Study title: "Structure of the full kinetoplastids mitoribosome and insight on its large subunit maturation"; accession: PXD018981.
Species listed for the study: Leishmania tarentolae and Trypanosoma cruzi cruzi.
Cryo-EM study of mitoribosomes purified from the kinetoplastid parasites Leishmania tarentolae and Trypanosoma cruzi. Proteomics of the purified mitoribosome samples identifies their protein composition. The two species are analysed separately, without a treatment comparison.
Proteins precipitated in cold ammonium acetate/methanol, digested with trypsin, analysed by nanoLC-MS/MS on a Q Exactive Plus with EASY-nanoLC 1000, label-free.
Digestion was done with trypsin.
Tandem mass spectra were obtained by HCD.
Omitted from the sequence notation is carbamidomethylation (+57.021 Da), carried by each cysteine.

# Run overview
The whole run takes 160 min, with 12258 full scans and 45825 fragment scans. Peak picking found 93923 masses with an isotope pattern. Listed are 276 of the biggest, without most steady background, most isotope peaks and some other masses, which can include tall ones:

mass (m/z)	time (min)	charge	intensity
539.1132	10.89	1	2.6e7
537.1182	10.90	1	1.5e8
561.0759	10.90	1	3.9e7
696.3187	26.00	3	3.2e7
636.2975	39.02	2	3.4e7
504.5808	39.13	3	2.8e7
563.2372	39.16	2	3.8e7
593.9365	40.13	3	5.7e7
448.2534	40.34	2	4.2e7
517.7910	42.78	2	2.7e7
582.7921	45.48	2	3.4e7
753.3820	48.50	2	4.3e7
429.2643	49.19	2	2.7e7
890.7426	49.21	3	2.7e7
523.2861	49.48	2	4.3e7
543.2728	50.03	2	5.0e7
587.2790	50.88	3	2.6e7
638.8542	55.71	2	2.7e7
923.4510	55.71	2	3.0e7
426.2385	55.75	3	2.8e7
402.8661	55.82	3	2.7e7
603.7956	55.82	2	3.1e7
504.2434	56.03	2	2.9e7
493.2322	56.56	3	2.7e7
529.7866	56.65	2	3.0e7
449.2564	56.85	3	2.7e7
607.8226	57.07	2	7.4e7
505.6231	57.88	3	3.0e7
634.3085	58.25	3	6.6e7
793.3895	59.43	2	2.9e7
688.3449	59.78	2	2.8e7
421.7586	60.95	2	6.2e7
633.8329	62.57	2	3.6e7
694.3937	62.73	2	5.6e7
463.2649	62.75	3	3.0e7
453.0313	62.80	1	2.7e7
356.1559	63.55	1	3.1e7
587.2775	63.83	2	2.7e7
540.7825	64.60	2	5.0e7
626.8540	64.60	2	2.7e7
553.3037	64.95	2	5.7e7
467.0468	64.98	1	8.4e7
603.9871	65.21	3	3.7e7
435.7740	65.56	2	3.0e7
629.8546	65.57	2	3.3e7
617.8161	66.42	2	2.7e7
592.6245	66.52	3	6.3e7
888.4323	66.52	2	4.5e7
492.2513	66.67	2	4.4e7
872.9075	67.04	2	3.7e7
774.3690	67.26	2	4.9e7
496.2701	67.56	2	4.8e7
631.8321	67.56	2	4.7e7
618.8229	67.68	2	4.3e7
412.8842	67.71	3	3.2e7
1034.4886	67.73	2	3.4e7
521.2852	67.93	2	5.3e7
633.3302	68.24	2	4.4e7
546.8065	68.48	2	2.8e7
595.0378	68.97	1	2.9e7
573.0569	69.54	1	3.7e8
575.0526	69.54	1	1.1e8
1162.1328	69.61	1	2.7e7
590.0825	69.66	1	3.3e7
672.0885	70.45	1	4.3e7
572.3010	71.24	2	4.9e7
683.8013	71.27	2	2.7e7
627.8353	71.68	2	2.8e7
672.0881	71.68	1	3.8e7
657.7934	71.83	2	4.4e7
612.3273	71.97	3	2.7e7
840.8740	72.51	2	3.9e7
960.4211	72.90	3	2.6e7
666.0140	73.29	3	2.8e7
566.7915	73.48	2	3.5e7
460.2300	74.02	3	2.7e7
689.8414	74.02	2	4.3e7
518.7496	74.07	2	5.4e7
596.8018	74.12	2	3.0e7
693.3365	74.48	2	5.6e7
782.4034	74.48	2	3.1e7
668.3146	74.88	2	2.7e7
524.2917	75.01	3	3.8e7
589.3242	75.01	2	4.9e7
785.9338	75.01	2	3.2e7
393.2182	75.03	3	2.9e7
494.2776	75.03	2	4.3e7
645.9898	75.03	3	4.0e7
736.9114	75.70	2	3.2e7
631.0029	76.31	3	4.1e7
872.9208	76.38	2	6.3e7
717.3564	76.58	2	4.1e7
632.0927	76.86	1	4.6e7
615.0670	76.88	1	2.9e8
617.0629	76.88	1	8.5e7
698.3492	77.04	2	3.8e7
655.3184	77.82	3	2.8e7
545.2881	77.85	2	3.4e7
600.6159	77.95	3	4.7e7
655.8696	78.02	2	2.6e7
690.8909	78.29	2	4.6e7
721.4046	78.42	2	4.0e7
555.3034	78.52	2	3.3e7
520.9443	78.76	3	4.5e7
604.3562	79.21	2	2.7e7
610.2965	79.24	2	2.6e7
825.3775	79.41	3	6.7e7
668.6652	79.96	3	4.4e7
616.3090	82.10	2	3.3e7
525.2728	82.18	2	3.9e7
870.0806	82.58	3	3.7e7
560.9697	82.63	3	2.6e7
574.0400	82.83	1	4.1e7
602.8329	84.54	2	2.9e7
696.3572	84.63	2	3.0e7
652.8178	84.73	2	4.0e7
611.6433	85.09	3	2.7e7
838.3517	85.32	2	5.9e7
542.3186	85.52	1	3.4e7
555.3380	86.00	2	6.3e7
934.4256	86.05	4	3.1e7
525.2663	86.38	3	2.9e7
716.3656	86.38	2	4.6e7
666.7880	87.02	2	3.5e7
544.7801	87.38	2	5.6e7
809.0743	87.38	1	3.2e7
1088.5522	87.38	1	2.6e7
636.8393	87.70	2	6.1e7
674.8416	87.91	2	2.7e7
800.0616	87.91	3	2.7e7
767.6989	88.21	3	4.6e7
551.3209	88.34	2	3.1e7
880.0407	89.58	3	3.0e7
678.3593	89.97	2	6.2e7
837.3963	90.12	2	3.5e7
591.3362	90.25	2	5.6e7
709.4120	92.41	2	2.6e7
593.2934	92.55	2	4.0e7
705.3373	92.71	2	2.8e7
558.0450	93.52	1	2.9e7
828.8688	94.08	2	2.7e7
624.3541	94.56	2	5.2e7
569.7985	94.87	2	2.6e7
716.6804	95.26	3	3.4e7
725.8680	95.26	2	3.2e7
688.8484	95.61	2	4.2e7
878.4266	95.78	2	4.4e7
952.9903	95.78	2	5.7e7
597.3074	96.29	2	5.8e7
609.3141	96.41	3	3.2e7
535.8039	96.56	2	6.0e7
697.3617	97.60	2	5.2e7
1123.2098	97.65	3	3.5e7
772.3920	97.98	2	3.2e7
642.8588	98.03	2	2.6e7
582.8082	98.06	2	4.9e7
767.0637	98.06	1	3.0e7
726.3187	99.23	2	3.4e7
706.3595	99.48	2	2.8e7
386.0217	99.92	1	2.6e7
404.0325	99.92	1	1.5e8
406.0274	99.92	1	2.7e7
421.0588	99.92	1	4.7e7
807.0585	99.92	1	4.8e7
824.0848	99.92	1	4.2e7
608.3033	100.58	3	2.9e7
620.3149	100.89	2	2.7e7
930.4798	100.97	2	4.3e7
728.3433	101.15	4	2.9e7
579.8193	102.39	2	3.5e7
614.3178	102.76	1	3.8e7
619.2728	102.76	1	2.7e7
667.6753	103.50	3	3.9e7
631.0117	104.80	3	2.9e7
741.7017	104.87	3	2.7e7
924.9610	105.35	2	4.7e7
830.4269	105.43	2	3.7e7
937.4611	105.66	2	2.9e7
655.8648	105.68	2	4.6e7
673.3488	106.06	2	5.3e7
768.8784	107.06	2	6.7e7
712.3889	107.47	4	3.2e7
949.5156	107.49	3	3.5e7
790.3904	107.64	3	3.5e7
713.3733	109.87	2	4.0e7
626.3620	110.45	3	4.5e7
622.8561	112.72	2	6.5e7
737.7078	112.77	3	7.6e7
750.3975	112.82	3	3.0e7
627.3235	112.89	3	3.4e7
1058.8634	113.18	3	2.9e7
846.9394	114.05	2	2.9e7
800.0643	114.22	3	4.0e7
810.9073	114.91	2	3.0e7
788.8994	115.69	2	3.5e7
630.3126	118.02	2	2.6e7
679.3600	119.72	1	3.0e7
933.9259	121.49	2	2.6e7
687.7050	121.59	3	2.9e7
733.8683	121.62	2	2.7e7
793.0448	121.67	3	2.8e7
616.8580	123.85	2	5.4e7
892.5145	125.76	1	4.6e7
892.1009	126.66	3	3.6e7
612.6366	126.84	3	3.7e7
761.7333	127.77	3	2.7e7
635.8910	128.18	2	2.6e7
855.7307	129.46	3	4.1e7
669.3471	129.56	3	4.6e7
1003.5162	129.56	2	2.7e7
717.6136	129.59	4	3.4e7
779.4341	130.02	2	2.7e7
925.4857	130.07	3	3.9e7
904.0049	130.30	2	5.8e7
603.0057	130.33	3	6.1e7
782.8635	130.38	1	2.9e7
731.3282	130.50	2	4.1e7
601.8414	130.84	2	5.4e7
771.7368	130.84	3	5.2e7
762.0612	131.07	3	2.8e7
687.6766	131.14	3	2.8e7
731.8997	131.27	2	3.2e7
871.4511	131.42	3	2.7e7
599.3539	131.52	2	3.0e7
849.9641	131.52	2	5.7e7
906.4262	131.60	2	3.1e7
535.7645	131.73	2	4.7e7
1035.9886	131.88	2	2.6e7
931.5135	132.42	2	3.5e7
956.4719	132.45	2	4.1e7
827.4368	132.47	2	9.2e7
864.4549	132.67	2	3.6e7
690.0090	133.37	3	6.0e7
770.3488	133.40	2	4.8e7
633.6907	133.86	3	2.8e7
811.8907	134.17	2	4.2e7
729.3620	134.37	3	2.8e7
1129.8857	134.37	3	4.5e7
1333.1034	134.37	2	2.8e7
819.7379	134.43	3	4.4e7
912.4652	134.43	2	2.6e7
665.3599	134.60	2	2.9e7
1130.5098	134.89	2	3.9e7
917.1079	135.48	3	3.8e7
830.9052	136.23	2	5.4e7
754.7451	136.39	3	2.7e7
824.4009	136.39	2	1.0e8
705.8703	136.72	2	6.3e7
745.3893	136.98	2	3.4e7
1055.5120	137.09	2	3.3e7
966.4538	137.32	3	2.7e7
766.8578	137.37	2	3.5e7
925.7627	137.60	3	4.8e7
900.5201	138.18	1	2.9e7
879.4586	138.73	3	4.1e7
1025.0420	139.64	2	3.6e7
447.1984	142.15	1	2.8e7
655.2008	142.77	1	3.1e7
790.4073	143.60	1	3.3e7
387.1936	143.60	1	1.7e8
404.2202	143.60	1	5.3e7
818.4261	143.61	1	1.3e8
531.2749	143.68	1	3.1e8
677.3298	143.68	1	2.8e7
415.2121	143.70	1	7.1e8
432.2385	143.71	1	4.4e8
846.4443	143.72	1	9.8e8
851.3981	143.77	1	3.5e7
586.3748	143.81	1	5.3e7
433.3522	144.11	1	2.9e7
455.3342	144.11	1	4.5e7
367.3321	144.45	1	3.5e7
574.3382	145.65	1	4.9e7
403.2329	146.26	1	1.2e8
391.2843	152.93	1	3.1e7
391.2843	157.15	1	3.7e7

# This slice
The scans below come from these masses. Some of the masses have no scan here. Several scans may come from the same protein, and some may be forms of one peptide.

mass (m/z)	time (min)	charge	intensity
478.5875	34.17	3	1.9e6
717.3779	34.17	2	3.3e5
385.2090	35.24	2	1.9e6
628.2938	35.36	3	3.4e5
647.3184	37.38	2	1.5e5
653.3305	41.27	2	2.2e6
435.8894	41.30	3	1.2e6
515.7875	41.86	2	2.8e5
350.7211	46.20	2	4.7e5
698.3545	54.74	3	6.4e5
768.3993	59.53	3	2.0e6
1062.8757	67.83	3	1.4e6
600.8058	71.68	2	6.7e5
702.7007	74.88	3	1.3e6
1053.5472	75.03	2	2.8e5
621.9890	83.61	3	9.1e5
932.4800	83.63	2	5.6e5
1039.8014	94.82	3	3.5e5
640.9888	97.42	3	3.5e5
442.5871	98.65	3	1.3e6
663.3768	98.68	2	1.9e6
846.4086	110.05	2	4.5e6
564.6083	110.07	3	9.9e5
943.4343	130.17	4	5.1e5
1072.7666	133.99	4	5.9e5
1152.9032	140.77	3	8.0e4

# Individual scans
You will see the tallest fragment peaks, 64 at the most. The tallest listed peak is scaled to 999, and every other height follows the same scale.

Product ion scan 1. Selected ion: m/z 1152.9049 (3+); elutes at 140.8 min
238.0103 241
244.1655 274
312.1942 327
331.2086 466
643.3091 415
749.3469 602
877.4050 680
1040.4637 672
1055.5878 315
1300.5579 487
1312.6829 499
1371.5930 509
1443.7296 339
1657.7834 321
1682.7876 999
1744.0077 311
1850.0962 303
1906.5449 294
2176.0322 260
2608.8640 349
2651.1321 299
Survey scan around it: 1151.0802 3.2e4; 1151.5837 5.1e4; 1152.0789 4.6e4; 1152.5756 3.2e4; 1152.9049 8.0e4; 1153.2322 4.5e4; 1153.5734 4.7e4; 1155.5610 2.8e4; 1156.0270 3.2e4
Sequences that fit: not identified

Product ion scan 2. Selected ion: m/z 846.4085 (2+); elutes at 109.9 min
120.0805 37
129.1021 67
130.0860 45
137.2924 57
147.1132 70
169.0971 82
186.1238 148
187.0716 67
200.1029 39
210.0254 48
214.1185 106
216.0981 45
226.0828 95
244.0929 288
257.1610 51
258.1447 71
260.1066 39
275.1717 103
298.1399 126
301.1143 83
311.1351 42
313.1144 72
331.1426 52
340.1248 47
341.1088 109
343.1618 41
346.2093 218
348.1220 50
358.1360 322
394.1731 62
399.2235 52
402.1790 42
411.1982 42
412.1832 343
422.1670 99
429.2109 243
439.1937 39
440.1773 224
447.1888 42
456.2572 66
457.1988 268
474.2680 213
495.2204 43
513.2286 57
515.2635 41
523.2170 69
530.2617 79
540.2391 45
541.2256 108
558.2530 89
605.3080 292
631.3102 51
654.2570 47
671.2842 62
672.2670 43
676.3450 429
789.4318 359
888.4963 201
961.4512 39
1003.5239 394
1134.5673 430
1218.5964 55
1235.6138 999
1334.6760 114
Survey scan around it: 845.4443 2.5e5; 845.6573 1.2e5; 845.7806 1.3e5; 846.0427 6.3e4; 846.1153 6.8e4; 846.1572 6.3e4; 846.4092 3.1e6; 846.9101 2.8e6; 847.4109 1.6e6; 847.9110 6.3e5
Sequences that fit:
#1 GGENVTMDVLAMQAQK	0.99
Source protein: Dihydrolipoyl dehydrogenase (LtaPh_3235200, A0A640KRD1)
Peaks accounted for: y1 147.1132, y2 275.1717, y3 346.2093, y4 474.2680, y5 605.3080, y6 676.3450, y7 789.4318, y8 888.4963, y9 1003.5239, y10 1134.5673, y11 1235.6138, y12 1334.6760, b3 244.0929, b4 358.1360, b6 558.2530, y1-H2O 129.1021, y1-NH3 130.0860, y2-H2O 257.1610, y2-NH3 258.1447, y4-H2O 456.2572, y11-NH3 1218.5964, b3-H2O 226.0828, b4-H2O 340.1248, b4-NH3 341.1088, b5-H2O 439.1937, b5-NH3 440.1773, b6-H2O 540.2391, b6-NH3 541.2256, b7-H2O 671.2842, b7-NH3 672.2670, a3 216.0981, internal NV-CO 186.1238, internal GE 187.0716, internal QA 200.1029, internal NV 214.1185, internal MQ 260.1066, internal GEN 301.1143, internal AMQ 331.1426, internal ENV 343.1618, internal TMD 348.1220, internal DVLA 399.2235, internal AMQA 402.1790, internal VTMD 447.1888

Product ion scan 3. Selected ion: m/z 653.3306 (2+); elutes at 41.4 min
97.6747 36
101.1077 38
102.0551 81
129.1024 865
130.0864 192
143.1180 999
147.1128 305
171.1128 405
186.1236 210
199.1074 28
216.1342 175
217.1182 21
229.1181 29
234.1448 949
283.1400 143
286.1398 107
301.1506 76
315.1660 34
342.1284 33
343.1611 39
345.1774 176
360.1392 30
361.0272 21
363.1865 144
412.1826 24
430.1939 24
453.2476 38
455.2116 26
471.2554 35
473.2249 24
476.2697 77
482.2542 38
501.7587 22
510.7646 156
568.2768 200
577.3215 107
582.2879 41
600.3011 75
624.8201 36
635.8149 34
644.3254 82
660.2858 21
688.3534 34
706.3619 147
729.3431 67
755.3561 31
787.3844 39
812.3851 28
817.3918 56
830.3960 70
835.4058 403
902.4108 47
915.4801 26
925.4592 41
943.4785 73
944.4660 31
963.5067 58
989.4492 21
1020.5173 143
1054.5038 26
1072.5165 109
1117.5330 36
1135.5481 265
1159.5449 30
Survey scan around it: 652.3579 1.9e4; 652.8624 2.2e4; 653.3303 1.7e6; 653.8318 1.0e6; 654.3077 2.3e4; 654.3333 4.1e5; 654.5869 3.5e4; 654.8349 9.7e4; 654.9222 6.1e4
Sequences that fit:
#1 GLDGKEETLESK	0.99
Source protein: Dihydrolipoyl dehydrogenase (LtaPh_3235200, A0A640KRD1)
Peaks accounted for: y1 147.1128, y2 234.1448, y3 363.1865, y4 476.2697, y5 577.3215, y6 706.3619, y7 835.4058, y8 963.5067, y8^2 482.2542, y9 1020.5173, y9^2 510.7646, y10 1135.5481, y10^2 568.2768, y11^2 624.8201, b2 171.1128, b3 286.1398, b4 343.1611, b5 471.2554, b6 600.3011, b7 729.3431, b8 830.3960, b9 943.4785, b10 1072.5165, b11 1159.5449, y1-H2O 129.1024, y1-NH3 130.0864, y2-H2O 216.1342, y2-NH3 217.1182, y3-H2O 345.1774, y6-H2O 688.3534, y7-H2O 817.3918, y9-H2O^2 501.7587, y10-H2O 1117.5330, b5-H2O 453.2476, b6-H2O 582.2879, b8-H2O 812.3851, b9-H2O 925.4592, b10-H2O 1054.5038, a2 143.1180, a4 315.1660, a9 915.4801, precursor-H2O^2 644.3254, internal GK 186.1236, internal LD 229.1181, internal DGK 301.1506, internal EET-H2O 342.1284, internal EET 360.1392, internal DGKE 430.1939, internal EETL 473.2249, immonium K 101.1077, immonium E 102.0551

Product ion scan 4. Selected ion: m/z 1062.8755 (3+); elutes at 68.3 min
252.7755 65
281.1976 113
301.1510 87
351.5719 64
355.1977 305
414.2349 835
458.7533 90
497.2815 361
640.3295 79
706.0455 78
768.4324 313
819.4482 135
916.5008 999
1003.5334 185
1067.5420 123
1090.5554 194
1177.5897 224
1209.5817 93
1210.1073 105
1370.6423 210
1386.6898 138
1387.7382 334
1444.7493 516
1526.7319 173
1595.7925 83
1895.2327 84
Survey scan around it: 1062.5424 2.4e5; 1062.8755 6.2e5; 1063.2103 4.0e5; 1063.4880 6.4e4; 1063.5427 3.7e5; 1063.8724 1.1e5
Sequences that fit: not identified

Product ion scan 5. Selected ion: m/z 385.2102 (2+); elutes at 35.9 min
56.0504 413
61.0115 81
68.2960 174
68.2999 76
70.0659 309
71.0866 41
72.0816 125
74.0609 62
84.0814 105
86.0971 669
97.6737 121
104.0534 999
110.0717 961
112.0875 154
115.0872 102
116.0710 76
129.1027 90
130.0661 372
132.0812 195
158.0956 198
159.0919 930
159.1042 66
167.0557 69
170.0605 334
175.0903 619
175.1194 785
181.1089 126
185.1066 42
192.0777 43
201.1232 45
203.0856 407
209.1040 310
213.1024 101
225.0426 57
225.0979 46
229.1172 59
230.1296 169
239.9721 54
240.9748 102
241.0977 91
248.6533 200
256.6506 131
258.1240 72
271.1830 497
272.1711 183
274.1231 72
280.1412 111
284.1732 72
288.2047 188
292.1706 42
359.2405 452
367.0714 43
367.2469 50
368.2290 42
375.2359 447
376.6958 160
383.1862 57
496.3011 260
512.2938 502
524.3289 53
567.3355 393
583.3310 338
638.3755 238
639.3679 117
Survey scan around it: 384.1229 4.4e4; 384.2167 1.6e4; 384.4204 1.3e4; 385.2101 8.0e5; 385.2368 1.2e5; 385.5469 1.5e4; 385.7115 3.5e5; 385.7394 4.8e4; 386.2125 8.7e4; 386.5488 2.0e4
Sequences that fit:
#1 MAAAHLR	0.98
Source protein: DNA polymerase II subunit 2 (C3747_242g16, A0A2V2VQQ1, Trypanosoma cruzi)
Peaks accounted for: y1 175.1194, y2 288.2047, y4 496.3011, y4^2 248.6533, y5 567.3355, y5^2 284.1732, y6 638.3755, b2 203.0856, b3 274.1231, a2 175.0903, precursor-NH3^2 376.6958, internal AH-CO 181.1089, internal AH 209.1040, internal AAH 280.1412, immonium L/I 86.0971, immonium M 104.0534, immonium H 110.0717, immonium R-NH3 112.0875

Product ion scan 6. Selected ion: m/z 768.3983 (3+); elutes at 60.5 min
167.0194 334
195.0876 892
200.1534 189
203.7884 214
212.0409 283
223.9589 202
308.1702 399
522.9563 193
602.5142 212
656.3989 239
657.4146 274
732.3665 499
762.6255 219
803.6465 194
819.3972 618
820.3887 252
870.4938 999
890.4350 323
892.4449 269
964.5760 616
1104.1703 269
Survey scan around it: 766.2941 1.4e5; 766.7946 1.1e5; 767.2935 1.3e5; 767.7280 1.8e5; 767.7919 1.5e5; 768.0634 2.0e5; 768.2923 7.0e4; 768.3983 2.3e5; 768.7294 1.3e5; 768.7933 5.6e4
Sequences that fit: unassigned

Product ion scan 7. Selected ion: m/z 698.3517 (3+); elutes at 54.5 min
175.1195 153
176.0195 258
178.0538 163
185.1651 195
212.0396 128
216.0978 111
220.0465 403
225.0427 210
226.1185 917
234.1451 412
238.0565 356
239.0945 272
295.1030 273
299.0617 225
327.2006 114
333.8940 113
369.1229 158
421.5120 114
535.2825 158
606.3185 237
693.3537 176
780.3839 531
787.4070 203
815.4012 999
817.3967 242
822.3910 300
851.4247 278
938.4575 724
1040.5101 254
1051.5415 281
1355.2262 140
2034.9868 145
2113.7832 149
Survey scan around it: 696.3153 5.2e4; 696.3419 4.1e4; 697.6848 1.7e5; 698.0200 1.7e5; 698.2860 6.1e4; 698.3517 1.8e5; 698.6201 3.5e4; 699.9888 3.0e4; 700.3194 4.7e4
Sequences that fit: not identified
Several fragments fit a peptide of similar m/z: TRGGEVSQPQISASSAATTSR (3+, m/z 697.69): y1 175.1195, y5 535.2825, y6 606.3185, y7 693.3537, y8 780.3839, b8 815.4012, y9 851.4247, y10 938.4575, b10 1040.5101, y11 1051.5415

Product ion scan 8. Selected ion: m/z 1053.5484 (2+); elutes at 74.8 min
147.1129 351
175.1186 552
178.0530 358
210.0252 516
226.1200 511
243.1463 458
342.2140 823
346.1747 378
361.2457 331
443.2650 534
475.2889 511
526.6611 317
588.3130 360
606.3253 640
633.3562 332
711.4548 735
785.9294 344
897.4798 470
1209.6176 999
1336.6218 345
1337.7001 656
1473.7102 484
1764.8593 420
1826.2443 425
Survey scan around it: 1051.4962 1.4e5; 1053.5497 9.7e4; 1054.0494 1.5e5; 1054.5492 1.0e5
Sequences that fit:
#1 NKVTYYKGEGSFVSANTIK	0.99
Source protein: Dihydrolipoyl dehydrogenase (LtaPh_3235200, A0A640KRD1)
Peaks accounted for: y1 147.1129, y3 361.2457, y4 475.2889, y6 633.3562, y12 1209.6176, y13 1337.7001, y16 1764.8593, b2 243.1463, b3 342.2140, b4 443.2650, b5 606.3253, b7 897.4798, b13 1473.7102, b2-NH3 226.1200, b5-H2O 588.3130

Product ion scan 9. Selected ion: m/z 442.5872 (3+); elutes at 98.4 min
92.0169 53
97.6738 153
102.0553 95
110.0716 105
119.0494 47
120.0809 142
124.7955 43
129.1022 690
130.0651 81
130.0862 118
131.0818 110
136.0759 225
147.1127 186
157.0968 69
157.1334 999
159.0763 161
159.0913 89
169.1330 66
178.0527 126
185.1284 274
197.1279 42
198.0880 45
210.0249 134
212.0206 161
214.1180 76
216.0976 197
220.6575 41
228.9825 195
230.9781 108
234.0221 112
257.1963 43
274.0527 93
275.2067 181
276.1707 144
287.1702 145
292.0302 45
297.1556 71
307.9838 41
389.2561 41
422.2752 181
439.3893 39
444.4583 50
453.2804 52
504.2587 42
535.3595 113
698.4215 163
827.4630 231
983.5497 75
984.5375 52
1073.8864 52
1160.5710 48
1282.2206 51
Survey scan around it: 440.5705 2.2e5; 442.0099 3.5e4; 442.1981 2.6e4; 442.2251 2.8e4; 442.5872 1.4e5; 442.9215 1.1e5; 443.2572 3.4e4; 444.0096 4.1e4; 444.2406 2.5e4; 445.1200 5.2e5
Sequences that fit:
#1 ALTGGVEYLFKK	0.99
Source protein: Dihydrolipoyl dehydrogenase (LtaPh_3235200, A0A640KRD1)
Peaks accounted for: y1 147.1127, y2 275.2067, y3 422.2752, y4 535.3595, y5 698.4215, y6 827.4630, y8 983.5497, b2 185.1284, y1-H2O 129.1022, y1-NH3 130.0862, y2-H2O 257.1963, a2 157.1334, internal TG-CO 131.0818, internal GV 157.0968, internal TG 159.0763, internal TGG-H2O 198.0880, internal GGV 214.1180, internal TGG 216.0976, internal FK 276.1707, internal LFK 389.2561, immonium E 102.0553, immonium F 120.0809, immonium Y 136.0759

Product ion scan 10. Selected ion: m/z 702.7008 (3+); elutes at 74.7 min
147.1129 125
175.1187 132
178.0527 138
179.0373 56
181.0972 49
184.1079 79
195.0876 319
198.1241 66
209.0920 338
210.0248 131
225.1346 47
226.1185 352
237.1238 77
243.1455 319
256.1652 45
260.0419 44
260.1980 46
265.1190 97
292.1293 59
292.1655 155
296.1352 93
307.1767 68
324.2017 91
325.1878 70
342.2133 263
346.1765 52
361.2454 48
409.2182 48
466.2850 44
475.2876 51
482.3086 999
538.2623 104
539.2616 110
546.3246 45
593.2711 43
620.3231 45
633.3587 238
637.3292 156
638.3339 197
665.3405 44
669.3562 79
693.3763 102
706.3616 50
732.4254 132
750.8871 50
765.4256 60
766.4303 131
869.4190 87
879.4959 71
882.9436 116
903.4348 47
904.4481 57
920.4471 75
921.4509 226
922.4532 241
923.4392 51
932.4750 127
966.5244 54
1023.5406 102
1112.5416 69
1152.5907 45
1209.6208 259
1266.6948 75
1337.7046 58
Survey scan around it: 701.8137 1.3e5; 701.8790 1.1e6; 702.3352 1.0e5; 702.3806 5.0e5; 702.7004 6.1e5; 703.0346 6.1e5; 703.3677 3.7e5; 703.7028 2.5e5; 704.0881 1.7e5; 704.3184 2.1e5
The same neutral mass as scan 8, at another charge and at about the same time. Shared peaks include that scan's b2, b3, y1, y3, y4, y6, y12 and y13.
Sequences that fit:
#1 NKVTYYKGEGSFVSANTIK	0.99
Source protein: Dihydrolipoyl dehydrogenase (LtaPh_3235200, A0A640KRD1)
Peaks accounted for: y1 147.1129, y2 260.1980, y3 361.2454, y4 475.2876, y5 546.3246, y6 633.3587, y7 732.4254, y8 879.4959, y9 966.5244, y10 1023.5406, y11 1152.5907, y12 1209.6208, y13 1337.7046, y13^2 669.3562, y14^2 750.8871, y16^2 882.9436, y17^2 932.4750, b2 243.1455, b3 342.2133, b2-H2O 225.1346, b2-NH3 226.1185, b3-H2O 324.2017, b3-NH3 325.1878, internal GSF 292.1293
Further peaks fit a co-eluting peptide: HGTLEVPADPPLR (2+, m/z 701.38): y1 175.1187, b2 195.0876, b3 296.1352, b4 409.2182, y4 482.3086, b5 538.2623, b6 637.3292, y7 765.4256, b9 920.4471

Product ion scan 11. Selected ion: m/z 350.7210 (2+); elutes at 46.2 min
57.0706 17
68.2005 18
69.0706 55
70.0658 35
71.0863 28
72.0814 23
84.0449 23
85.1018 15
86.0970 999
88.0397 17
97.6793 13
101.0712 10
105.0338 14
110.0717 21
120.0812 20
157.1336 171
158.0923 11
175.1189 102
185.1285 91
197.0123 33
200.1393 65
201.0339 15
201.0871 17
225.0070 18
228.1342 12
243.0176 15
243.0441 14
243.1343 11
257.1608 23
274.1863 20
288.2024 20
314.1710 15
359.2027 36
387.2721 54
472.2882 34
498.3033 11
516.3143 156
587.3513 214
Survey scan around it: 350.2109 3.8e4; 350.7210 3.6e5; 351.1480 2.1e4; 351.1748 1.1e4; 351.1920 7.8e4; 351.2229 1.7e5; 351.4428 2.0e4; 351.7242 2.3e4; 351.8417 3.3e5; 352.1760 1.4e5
Sequences that fit: unassigned

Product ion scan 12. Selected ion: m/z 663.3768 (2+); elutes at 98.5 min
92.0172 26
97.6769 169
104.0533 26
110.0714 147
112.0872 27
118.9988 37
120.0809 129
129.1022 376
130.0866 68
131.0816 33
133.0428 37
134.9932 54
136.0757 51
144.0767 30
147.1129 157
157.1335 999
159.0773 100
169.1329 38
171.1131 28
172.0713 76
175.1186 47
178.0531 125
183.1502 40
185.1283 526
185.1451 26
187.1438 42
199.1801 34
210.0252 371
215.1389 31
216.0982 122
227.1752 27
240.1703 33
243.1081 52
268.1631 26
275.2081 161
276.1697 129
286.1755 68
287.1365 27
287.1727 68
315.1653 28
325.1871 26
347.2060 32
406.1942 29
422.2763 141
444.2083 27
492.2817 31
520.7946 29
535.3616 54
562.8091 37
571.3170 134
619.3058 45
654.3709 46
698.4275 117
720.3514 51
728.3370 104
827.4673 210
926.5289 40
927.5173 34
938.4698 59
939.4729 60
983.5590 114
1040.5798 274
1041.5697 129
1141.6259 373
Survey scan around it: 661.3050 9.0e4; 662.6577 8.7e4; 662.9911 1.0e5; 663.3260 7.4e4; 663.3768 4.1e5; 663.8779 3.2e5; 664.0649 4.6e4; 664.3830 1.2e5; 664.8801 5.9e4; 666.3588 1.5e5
The same neutral mass as scan 9, in a different charge state and at about the same time. Shared peaks include scan 9's b2, y1, y2, y3, y4, y5, y6 and y8.
Sequences that fit:
#1 ALTGGVEYLFKK	0.99
Source protein: Dihydrolipoyl dehydrogenase (LtaPh_3235200, A0A640KRD1)
Peaks accounted for: y1 147.1129, y2 275.2081, y3 422.2763, y4 535.3616, y5 698.4275, y6 827.4673, y7 926.5289, y8 983.5590, y8^2 492.2817, y9 1040.5798, y9^2 520.7946, y10 1141.6259, y10^2 571.3170, b2 185.1283, b3 286.1755, y1-H2O 129.1022, y1-NH3 130.0866, y10-NH3^2 562.8091, b3-H2O 268.1631, b4-H2O 325.1871, a2 157.1335, precursor-H2O^2 654.3709, internal TG-CO 131.0816, internal TG 159.0773, internal LT-CO 187.1438, internal LT 215.1389, internal TGG 216.0982, internal FK 276.1697, internal TGGV 315.1653, immonium F 120.0809, immonium Y 136.0757

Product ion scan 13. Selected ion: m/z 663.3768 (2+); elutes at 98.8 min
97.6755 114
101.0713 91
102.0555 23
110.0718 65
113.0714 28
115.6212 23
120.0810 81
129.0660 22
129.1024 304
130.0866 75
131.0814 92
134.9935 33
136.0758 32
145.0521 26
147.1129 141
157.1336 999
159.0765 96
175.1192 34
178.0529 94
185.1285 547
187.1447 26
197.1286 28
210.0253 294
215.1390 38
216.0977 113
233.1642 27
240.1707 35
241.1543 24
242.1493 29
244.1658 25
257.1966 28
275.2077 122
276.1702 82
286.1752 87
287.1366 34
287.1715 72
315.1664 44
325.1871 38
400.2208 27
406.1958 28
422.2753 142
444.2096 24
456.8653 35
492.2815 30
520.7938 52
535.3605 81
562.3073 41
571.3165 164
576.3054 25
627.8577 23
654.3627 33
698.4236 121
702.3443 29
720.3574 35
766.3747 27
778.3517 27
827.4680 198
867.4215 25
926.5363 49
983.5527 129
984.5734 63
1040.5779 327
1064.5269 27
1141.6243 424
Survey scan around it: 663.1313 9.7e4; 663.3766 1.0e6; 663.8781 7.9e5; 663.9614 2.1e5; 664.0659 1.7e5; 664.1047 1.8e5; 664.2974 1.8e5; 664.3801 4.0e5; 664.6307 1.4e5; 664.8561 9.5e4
Same precursor as scan 12 and at about the same time. Recurring here: that scan's y6, y7, y8, y8^2, y9, y9^2, y10 and y10^2.
Sequences that fit:
#1 ALTGGVEYLFKK	0.99
Source protein: Dihydrolipoyl dehydrogenase (LtaPh_3235200, A0A640KRD1)
Peaks accounted for: y1 147.1129, y2 275.2077, y3 422.2753, y4 535.3605, y5 698.4236, y6 827.4680, y7 926.5363, y8 983.5527, y8^2 492.2815, y9 1040.5779, y9^2 520.7938, y10 1141.6243, y10^2 571.3165, y11^2 627.8577, b2 185.1285, b3 286.1752, b5 400.2208, y1-H2O 129.1024, y1-NH3 130.0866, y2-H2O 257.1966, y10-H2O^2 562.3073, b4-H2O 325.1871, a2 157.1336, internal TG-CO 131.0814, internal TG 159.0765, internal LT-CO 187.1447, internal LT-H2O 197.1286, internal LT 215.1390, internal TGG 216.0977, internal FK 276.1702, internal TGGV 315.1664, internal EYL 406.1958, immonium E 102.0555, immonium F 120.0810, immonium Y 136.0758

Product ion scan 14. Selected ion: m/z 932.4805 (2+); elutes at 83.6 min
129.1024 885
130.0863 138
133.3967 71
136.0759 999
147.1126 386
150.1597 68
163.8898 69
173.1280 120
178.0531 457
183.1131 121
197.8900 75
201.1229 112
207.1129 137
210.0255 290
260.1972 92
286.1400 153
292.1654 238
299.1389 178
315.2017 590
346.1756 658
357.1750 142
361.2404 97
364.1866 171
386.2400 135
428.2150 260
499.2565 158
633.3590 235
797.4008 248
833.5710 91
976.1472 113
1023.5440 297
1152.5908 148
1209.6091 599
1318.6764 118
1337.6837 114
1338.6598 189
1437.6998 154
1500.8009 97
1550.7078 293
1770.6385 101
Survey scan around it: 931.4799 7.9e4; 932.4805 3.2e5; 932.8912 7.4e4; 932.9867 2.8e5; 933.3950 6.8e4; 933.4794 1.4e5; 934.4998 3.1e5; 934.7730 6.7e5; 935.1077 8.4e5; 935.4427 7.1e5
Relative to scan 10, the neutral mass is about 242.13 Da lighter. The peaks in common include scan 10's y1, y2, y3, y6, y10, y11 and y12.
Sequences that fit:
#1 VTYYKGEGSFVSANTIK	0.99
Source protein: Dihydrolipoyl dehydrogenase (LtaPh_3235200, A0A640KRD1)
Peaks accounted for: y1 147.1126, y2 260.1972, y3 361.2404, y6 633.3590, y10 1023.5440, y11 1152.5908, y12 1209.6091, b2 201.1229, b3 364.1866, y1-H2O 129.1024, y1-NH3 130.0863, b2-H2O 183.1131, b3-H2O 346.1756, a2 173.1280, internal YK 292.1654, immonium Y 136.0759

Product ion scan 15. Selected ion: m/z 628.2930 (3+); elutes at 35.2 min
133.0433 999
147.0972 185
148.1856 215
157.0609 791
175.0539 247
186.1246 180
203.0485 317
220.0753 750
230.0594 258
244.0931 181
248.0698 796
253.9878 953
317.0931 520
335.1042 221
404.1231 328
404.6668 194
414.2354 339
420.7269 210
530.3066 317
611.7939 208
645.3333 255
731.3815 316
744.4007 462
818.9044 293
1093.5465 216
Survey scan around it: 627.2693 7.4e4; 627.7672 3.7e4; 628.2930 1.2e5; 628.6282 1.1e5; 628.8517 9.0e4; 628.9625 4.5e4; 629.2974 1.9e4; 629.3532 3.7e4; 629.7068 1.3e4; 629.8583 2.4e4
Sequences that fit:
#1 CSSSPSAQTGSSTLSNRR	0.60
Source protein: Uncharacterized protein (LtaPh_3417000, A0A640KT97), if the peptide is right
Peaks accounted for: y14^2 731.3815, b2 248.0698, b3 335.1042, b2-H2O 230.0594, b3-H2O 317.0931, b4-H2O 404.1231, a1 133.0433, a2 220.0753
Further peaks fit a co-eluting peptide: VGKEVVDGVAQR (2+, m/z 628.85): b4 414.2354, y5 530.3066, y6 645.3333, y7 744.4007

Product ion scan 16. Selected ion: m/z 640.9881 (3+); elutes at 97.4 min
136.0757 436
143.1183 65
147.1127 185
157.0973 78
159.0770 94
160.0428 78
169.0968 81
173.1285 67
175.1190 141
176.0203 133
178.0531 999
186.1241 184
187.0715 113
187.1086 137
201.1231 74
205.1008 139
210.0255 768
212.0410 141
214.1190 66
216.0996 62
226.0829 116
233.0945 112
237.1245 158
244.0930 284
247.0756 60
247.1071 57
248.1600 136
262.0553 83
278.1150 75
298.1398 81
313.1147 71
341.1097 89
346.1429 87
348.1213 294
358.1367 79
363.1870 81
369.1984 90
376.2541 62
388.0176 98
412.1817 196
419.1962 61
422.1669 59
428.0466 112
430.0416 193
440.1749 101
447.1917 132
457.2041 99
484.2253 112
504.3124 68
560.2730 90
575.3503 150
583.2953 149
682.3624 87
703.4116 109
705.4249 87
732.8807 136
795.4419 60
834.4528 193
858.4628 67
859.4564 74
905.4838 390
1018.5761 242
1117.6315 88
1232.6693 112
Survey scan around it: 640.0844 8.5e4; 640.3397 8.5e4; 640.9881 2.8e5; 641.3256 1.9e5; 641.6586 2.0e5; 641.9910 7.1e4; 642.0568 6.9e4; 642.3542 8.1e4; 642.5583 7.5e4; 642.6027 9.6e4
Compared with scan 2, the neutral mass is about 229.14 Da heavier. The peaks in common include that scan's b3, b4 and y1. Shifted by that mass: that scan's y2 to 504.3124 (y4 here), y3 to 575.3503 (y5 here), y4 to 703.4116 (y6 here), y5 to 834.4528 (y7 here), y6 to 905.4838 (y8 here).
Sequences that fit:
#1 GGENVTMDVLAMQAQKTK	0.99
Source protein: Dihydrolipoyl dehydrogenase (LtaPh_3235200, A0A640KRD1)
Peaks accounted for: y1 147.1127, y2 248.1600, y3 376.2541, y4 504.3124, y5 575.3503, y6 703.4116, y7 834.4528, y8 905.4838, y9 1018.5761, y10 1117.6315, y11 1232.6693, y12^2 682.3624, y13^2 732.8807, b3 244.0930, b4 358.1367, b5 457.2041, b3-H2O 226.0829, b4-NH3 341.1097, b5-NH3 440.1749, a3 216.0996, internal MDV 346.1429, internal TMD 348.1213, internal VTMD 447.1917

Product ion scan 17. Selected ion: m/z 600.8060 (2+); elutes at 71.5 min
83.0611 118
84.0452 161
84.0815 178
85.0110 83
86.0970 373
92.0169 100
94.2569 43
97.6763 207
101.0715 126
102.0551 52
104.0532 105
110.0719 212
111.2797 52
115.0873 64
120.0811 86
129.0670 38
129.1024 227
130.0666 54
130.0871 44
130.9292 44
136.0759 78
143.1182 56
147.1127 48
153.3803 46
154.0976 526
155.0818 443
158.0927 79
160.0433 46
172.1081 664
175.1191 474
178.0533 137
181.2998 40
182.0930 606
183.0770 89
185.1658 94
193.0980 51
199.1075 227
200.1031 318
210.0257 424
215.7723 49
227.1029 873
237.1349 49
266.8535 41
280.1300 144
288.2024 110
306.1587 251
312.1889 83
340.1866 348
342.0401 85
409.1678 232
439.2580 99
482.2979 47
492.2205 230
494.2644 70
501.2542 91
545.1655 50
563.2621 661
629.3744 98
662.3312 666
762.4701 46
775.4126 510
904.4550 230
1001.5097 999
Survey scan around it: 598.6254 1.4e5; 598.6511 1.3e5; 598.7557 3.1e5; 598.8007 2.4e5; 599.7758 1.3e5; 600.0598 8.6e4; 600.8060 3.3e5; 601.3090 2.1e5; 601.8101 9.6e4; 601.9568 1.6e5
Sequences that fit:
#1 QAPEIVAGEMR	0.99
Source protein: Uncharacterized protein (LtaPh_3417000, A0A640KT97)
Peaks accounted for: y1 175.1191, y2 306.1587, y4 492.2205, y5 563.2621, y6 662.3312, y7 775.4126, y8 904.4550, y9 1001.5097, y9^2 501.2542, b2 200.1031, y1-NH3 158.0927, b2-H2O 182.0930, b2-NH3 183.0770, b3-NH3 280.1300, b4-NH3 409.1678, a1 101.0715, a2 172.1081, internal AG 129.0670, internal PE-CO 199.1075, internal PE 227.1029, internal PEI 340.1866, internal PEIV 439.2580, immonium E-H2O 84.0452, immonium L/I 86.0970, immonium E 102.0551, immonium M 104.0532

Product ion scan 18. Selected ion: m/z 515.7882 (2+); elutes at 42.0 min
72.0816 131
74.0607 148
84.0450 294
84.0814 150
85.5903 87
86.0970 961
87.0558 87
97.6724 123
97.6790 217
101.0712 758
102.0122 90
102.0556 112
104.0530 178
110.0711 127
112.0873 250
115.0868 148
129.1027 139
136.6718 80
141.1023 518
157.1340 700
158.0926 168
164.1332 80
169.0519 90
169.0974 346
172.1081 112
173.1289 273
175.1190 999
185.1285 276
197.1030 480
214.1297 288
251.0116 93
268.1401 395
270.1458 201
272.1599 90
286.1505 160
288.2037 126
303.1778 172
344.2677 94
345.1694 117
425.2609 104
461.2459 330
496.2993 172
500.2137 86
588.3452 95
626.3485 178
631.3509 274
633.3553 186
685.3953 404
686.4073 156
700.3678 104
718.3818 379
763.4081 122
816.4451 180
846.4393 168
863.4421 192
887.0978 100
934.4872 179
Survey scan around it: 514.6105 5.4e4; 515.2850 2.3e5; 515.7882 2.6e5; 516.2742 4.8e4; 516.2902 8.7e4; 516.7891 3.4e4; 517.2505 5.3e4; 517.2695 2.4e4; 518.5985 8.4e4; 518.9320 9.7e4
Sequences that fit:
#1 GRMPALTQR as its M+1 isotope	0.85
Peaks accounted for: y1 175.1190, y2 303.1778, y5 588.3452, y6 685.3953, y7 816.4451, b2 214.1297, b3 345.1694, b6 626.3485, y1-NH3 158.0926, y2-NH3 286.1505, b2-NH3 197.1030, immonium T 74.0607, immonium Q-NH3 84.0450, immonium L/I 86.0970, immonium Q 101.0712, immonium M 104.0530, immonium R-NH3 112.0873

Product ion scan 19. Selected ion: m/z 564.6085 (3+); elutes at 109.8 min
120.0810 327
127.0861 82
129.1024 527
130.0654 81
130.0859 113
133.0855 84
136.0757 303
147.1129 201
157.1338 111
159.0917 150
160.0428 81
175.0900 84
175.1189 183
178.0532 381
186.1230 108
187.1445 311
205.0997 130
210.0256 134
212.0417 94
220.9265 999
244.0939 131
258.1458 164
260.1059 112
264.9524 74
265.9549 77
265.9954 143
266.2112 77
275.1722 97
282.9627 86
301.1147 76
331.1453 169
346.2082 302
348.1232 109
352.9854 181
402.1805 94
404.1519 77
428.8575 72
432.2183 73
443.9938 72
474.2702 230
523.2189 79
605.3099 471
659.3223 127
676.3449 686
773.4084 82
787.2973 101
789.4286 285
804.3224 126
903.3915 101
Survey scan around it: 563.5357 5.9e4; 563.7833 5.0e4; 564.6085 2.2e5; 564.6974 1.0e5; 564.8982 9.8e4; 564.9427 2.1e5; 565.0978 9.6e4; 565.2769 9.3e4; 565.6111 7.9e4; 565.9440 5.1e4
Same neutral mass as scan 2, in a different charge state and at about the same time. Recurring here: that scan's b3, y1, y2, y3, y4, y5, y6 and y7.
Sequences that fit:
#1 GGENVTMDVLAMQAQK	0.99
Source protein: Dihydrolipoyl dehydrogenase (LtaPh_3235200, A0A640KRD1)
Peaks accounted for: y1 147.1129, y2 275.1722, y3 346.2082, y4 474.2702, y5 605.3099, y6 676.3449, y7 789.4286, b3 244.0939, b8 804.3224, b9 903.3915, y1-H2O 129.1024, y1-NH3 130.0859, y2-NH3 258.1458, y6-NH3 659.3223, b8-NH3 787.2973, internal GEN 301.1147, internal AMQ 331.1453, internal TMD 348.1232, internal AMQA 402.1805

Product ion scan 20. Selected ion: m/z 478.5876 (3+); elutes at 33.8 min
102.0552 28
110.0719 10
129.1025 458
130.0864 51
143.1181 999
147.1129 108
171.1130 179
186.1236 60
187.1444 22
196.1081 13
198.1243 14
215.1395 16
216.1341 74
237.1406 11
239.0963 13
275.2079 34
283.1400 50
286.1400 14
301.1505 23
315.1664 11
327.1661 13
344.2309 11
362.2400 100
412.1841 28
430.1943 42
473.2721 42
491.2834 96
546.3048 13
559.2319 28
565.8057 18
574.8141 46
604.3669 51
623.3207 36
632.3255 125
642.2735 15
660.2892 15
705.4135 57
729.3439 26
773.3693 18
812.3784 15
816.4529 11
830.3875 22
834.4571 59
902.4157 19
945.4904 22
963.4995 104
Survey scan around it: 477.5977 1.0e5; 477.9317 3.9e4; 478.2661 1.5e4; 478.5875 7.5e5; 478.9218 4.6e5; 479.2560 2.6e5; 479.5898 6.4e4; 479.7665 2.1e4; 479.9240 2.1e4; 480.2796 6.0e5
Against scan 3, this peptide measures about 128.09 Da heavier. The peaks in common include scan 3's b2, b3, b7, b8 and y1. Shifted by that mass: that scan's y2 to 362.2400 (y3 here), y3 to 491.2834 (y4 here), y4 to 604.3669 (y5 here), y5 to 705.4135 (y6 here), y6 to 834.4571 (y7 here).
Sequences that fit:
#1 GLDGKEETLESKK	0.99
Source protein: Dihydrolipoyl dehydrogenase (LtaPh_3235200, A0A640KRD1)
Peaks accounted for: y1 147.1129, y2 275.2079, y3 362.2400, y4 491.2834, y5 604.3669, y6 705.4135, y7 834.4571, y8 963.4995, y9^2 546.3048, y10^2 574.8141, y11^2 632.3255, b2 171.1130, b3 286.1400, b7 729.3439, b8 830.3875, y1-H2O 129.1025, y1-NH3 130.0864, y3-H2O 344.2309, y4-H2O 473.2721, y4-H2O^2 237.1406, y7-H2O 816.4529, y8-H2O 945.4904, y10-H2O^2 565.8057, y11-H2O^2 623.3207, b8-H2O 812.3784, a2 143.1181, internal GK 186.1236, internal TL-CO 187.1444, internal SK-H2O 198.1243, internal TL 215.1395, internal SK 216.1341, internal DGK 301.1505, internal GKE 315.1664, internal DGKE 430.1943, immonium E 102.0552

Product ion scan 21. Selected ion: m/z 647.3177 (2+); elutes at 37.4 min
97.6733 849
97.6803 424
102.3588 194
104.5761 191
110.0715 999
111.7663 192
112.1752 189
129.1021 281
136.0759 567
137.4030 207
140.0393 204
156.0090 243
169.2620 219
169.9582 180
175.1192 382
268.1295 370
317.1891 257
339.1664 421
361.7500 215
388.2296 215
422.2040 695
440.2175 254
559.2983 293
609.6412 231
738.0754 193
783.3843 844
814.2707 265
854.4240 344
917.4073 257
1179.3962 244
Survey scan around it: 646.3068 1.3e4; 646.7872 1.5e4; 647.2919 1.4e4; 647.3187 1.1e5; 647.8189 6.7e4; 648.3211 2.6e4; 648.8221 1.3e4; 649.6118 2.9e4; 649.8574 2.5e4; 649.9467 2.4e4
Sequences that fit:
#1 IN[-17.0265]GATAHSGNAAAR	0.70
Source protein: Uncharacterized protein (LtaPh_3417000, A0A640KT97), if the peptide is right
Peaks accounted for: y1 175.1192, y3 317.1891, y4 388.2296, y6 559.2983, y8 783.3843, y9 854.4240, b3 268.1295, b4 339.1664, b5 440.2175, b5-H2O 422.2040, immonium H 110.0715

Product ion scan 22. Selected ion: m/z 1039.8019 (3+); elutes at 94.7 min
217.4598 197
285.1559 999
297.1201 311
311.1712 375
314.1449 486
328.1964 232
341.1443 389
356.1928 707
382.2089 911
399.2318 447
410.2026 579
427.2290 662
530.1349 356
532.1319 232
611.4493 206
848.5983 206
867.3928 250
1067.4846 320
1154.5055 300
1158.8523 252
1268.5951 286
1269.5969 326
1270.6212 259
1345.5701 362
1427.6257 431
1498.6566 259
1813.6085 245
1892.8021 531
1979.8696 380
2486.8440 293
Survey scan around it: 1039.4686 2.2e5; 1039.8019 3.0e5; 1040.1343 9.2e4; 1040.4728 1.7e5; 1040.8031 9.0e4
Sequences that fit:
#1 GLNAAPNEEGAISPCHACLSAESMQASTSR as its M+1 isotope	0.90
Source protein: Uncharacterized protein (LtaPh_3417000, A0A640KT97)
Peaks accounted for: y8 867.3928, y10 1067.4846, y11 1154.5055, y13 1427.6257, y14 1498.6566, y17 1892.8021, y25^2 1345.5701, b3 285.1559, b4 356.1928, b5 427.2290, b5-NH3 410.2026, a4 328.1964, a5 399.2318, internal PNE 341.1443

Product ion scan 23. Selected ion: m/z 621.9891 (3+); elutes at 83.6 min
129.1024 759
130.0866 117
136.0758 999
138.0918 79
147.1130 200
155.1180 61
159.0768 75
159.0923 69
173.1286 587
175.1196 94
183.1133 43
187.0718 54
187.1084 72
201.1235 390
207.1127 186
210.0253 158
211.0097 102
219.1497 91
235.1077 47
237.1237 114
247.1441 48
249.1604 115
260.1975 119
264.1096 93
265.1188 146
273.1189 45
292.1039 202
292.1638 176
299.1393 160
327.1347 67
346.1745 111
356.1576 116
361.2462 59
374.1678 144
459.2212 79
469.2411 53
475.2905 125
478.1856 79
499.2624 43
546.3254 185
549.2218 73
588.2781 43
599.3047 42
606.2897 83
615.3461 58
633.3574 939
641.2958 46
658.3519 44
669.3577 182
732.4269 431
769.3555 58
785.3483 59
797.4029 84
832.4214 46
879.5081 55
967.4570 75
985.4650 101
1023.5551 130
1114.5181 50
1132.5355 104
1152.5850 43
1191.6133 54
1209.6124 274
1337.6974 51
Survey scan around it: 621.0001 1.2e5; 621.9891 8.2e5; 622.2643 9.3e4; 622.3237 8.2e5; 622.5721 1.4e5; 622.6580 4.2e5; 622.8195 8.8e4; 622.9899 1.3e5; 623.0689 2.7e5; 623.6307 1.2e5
The same neutral mass as scan 14, in a different charge state and at about the same time. Shared peaks include scan 14's b2, y1, y2, y3, y6, y10, y11 and y12.
Sequences that fit:
#1 VTYYKGEGSFVSANTIK	0.99
Source protein: Dihydrolipoyl dehydrogenase (LtaPh_3235200, A0A640KRD1)
Peaks accounted for: y1 147.1130, y2 260.1975, y3 361.2462, y4 475.2905, y5 546.3254, y6 633.3574, y7 732.4269, y10 1023.5551, y11 1152.5850, y12 1209.6124, y13 1337.6974, y13^2 669.3577, y15^2 832.4214, b2 201.1235, b9 985.4650, b10 1132.5355, y1-H2O 129.1024, y1-NH3 130.0866, y6-H2O 615.3461, y12-H2O 1191.6133, b2-H2O 183.1133, b3-H2O 346.1745, b9-H2O 967.4570, b10-H2O 1114.5181, a2 173.1286, internal SA 159.0768, internal GE 187.0718, internal VS 187.1084, internal SF-CO 207.1127, internal FV-CO 219.1497, internal SF 235.1077, internal TY-CO 237.1237, internal FV 247.1441, internal TY 265.1188, internal SAN 273.1189, internal YK 292.1638, internal YY-CO 299.1393, internal YY 327.1347, internal SANT 374.1678, immonium Y 136.0758

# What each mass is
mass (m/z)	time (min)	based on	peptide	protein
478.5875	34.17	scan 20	GLDGKEETLESKK	Dihydrolipoyl dehydrogenase (A0A640KRD1)
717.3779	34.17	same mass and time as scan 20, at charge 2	GLDGKEETLESKK	Dihydrolipoyl dehydrogenase (A0A640KRD1)
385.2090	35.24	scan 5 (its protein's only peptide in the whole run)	MAAAHLR	DNA polymerase II subunit 2 (A0A2V2VQQ1) (rests on one peptide)
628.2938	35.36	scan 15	CSSSPSAQTGSSTLSNRR (uncertain)	Uncharacterized protein (A0A640KT97), if the peptide is right
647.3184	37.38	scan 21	IN[-17.0265]GATAHSGNAAAR (uncertain)	Uncharacterized protein (A0A640KT97), if the peptide is right
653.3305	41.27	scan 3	GLDGKEETLESK	Dihydrolipoyl dehydrogenase (A0A640KRD1)
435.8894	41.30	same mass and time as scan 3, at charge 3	GLDGKEETLESK	Dihydrolipoyl dehydrogenase (A0A640KRD1)
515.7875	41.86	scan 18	GRMPALTQR as its M+1 isotope	-
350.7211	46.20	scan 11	unassigned	-
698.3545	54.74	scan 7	unassigned	-
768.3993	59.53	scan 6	unassigned	-
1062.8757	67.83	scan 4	unassigned	-
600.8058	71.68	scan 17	QAPEIVAGEMR	Uncharacterized protein (A0A640KT97)
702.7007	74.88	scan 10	NKVTYYKGEGSFVSANTIK	Dihydrolipoyl dehydrogenase (A0A640KRD1)
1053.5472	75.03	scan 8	NKVTYYKGEGSFVSANTIK	Dihydrolipoyl dehydrogenase (A0A640KRD1)
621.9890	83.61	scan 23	VTYYKGEGSFVSANTIK	Dihydrolipoyl dehydrogenase (A0A640KRD1)
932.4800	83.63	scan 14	VTYYKGEGSFVSANTIK	Dihydrolipoyl dehydrogenase (A0A640KRD1)
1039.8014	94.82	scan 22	GLNAAPNEEGAISPCHACLSAESMQASTSR as its M+1 isotope	Uncharacterized protein (A0A640KT97)
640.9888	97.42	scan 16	GGENVTMDVLAMQAQKTK	Dihydrolipoyl dehydrogenase (A0A640KRD1)
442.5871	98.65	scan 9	ALTGGVEYLFKK	Dihydrolipoyl dehydrogenase (A0A640KRD1)
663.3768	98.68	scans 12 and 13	ALTGGVEYLFKK	Dihydrolipoyl dehydrogenase (A0A640KRD1)
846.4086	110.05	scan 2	GGENVTMDVLAMQAQK	Dihydrolipoyl dehydrogenase (A0A640KRD1)
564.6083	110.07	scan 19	GGENVTMDVLAMQAQK	Dihydrolipoyl dehydrogenase (A0A640KRD1)
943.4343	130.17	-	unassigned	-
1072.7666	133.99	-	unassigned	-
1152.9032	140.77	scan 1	unassigned	-

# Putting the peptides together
- Scans 2, 3, 8, 9, 10, 12, 13, 14, 16, 19, 20 and 23: 7 peptides of Dihydrolipoyl dehydrogenase (LtaPh_3235200, A0A640KRD1). These scans cover residues 82-99, 103-133 and 136-148 of its 476 residues.
- Scans 17 and 22: 2 peptides of Uncharacterized protein (LtaPh_3417000, A0A640KT97). These scans cover residues 59-88 and 274-284 of its 743 residues. Scans 15 and 21 may belong here too.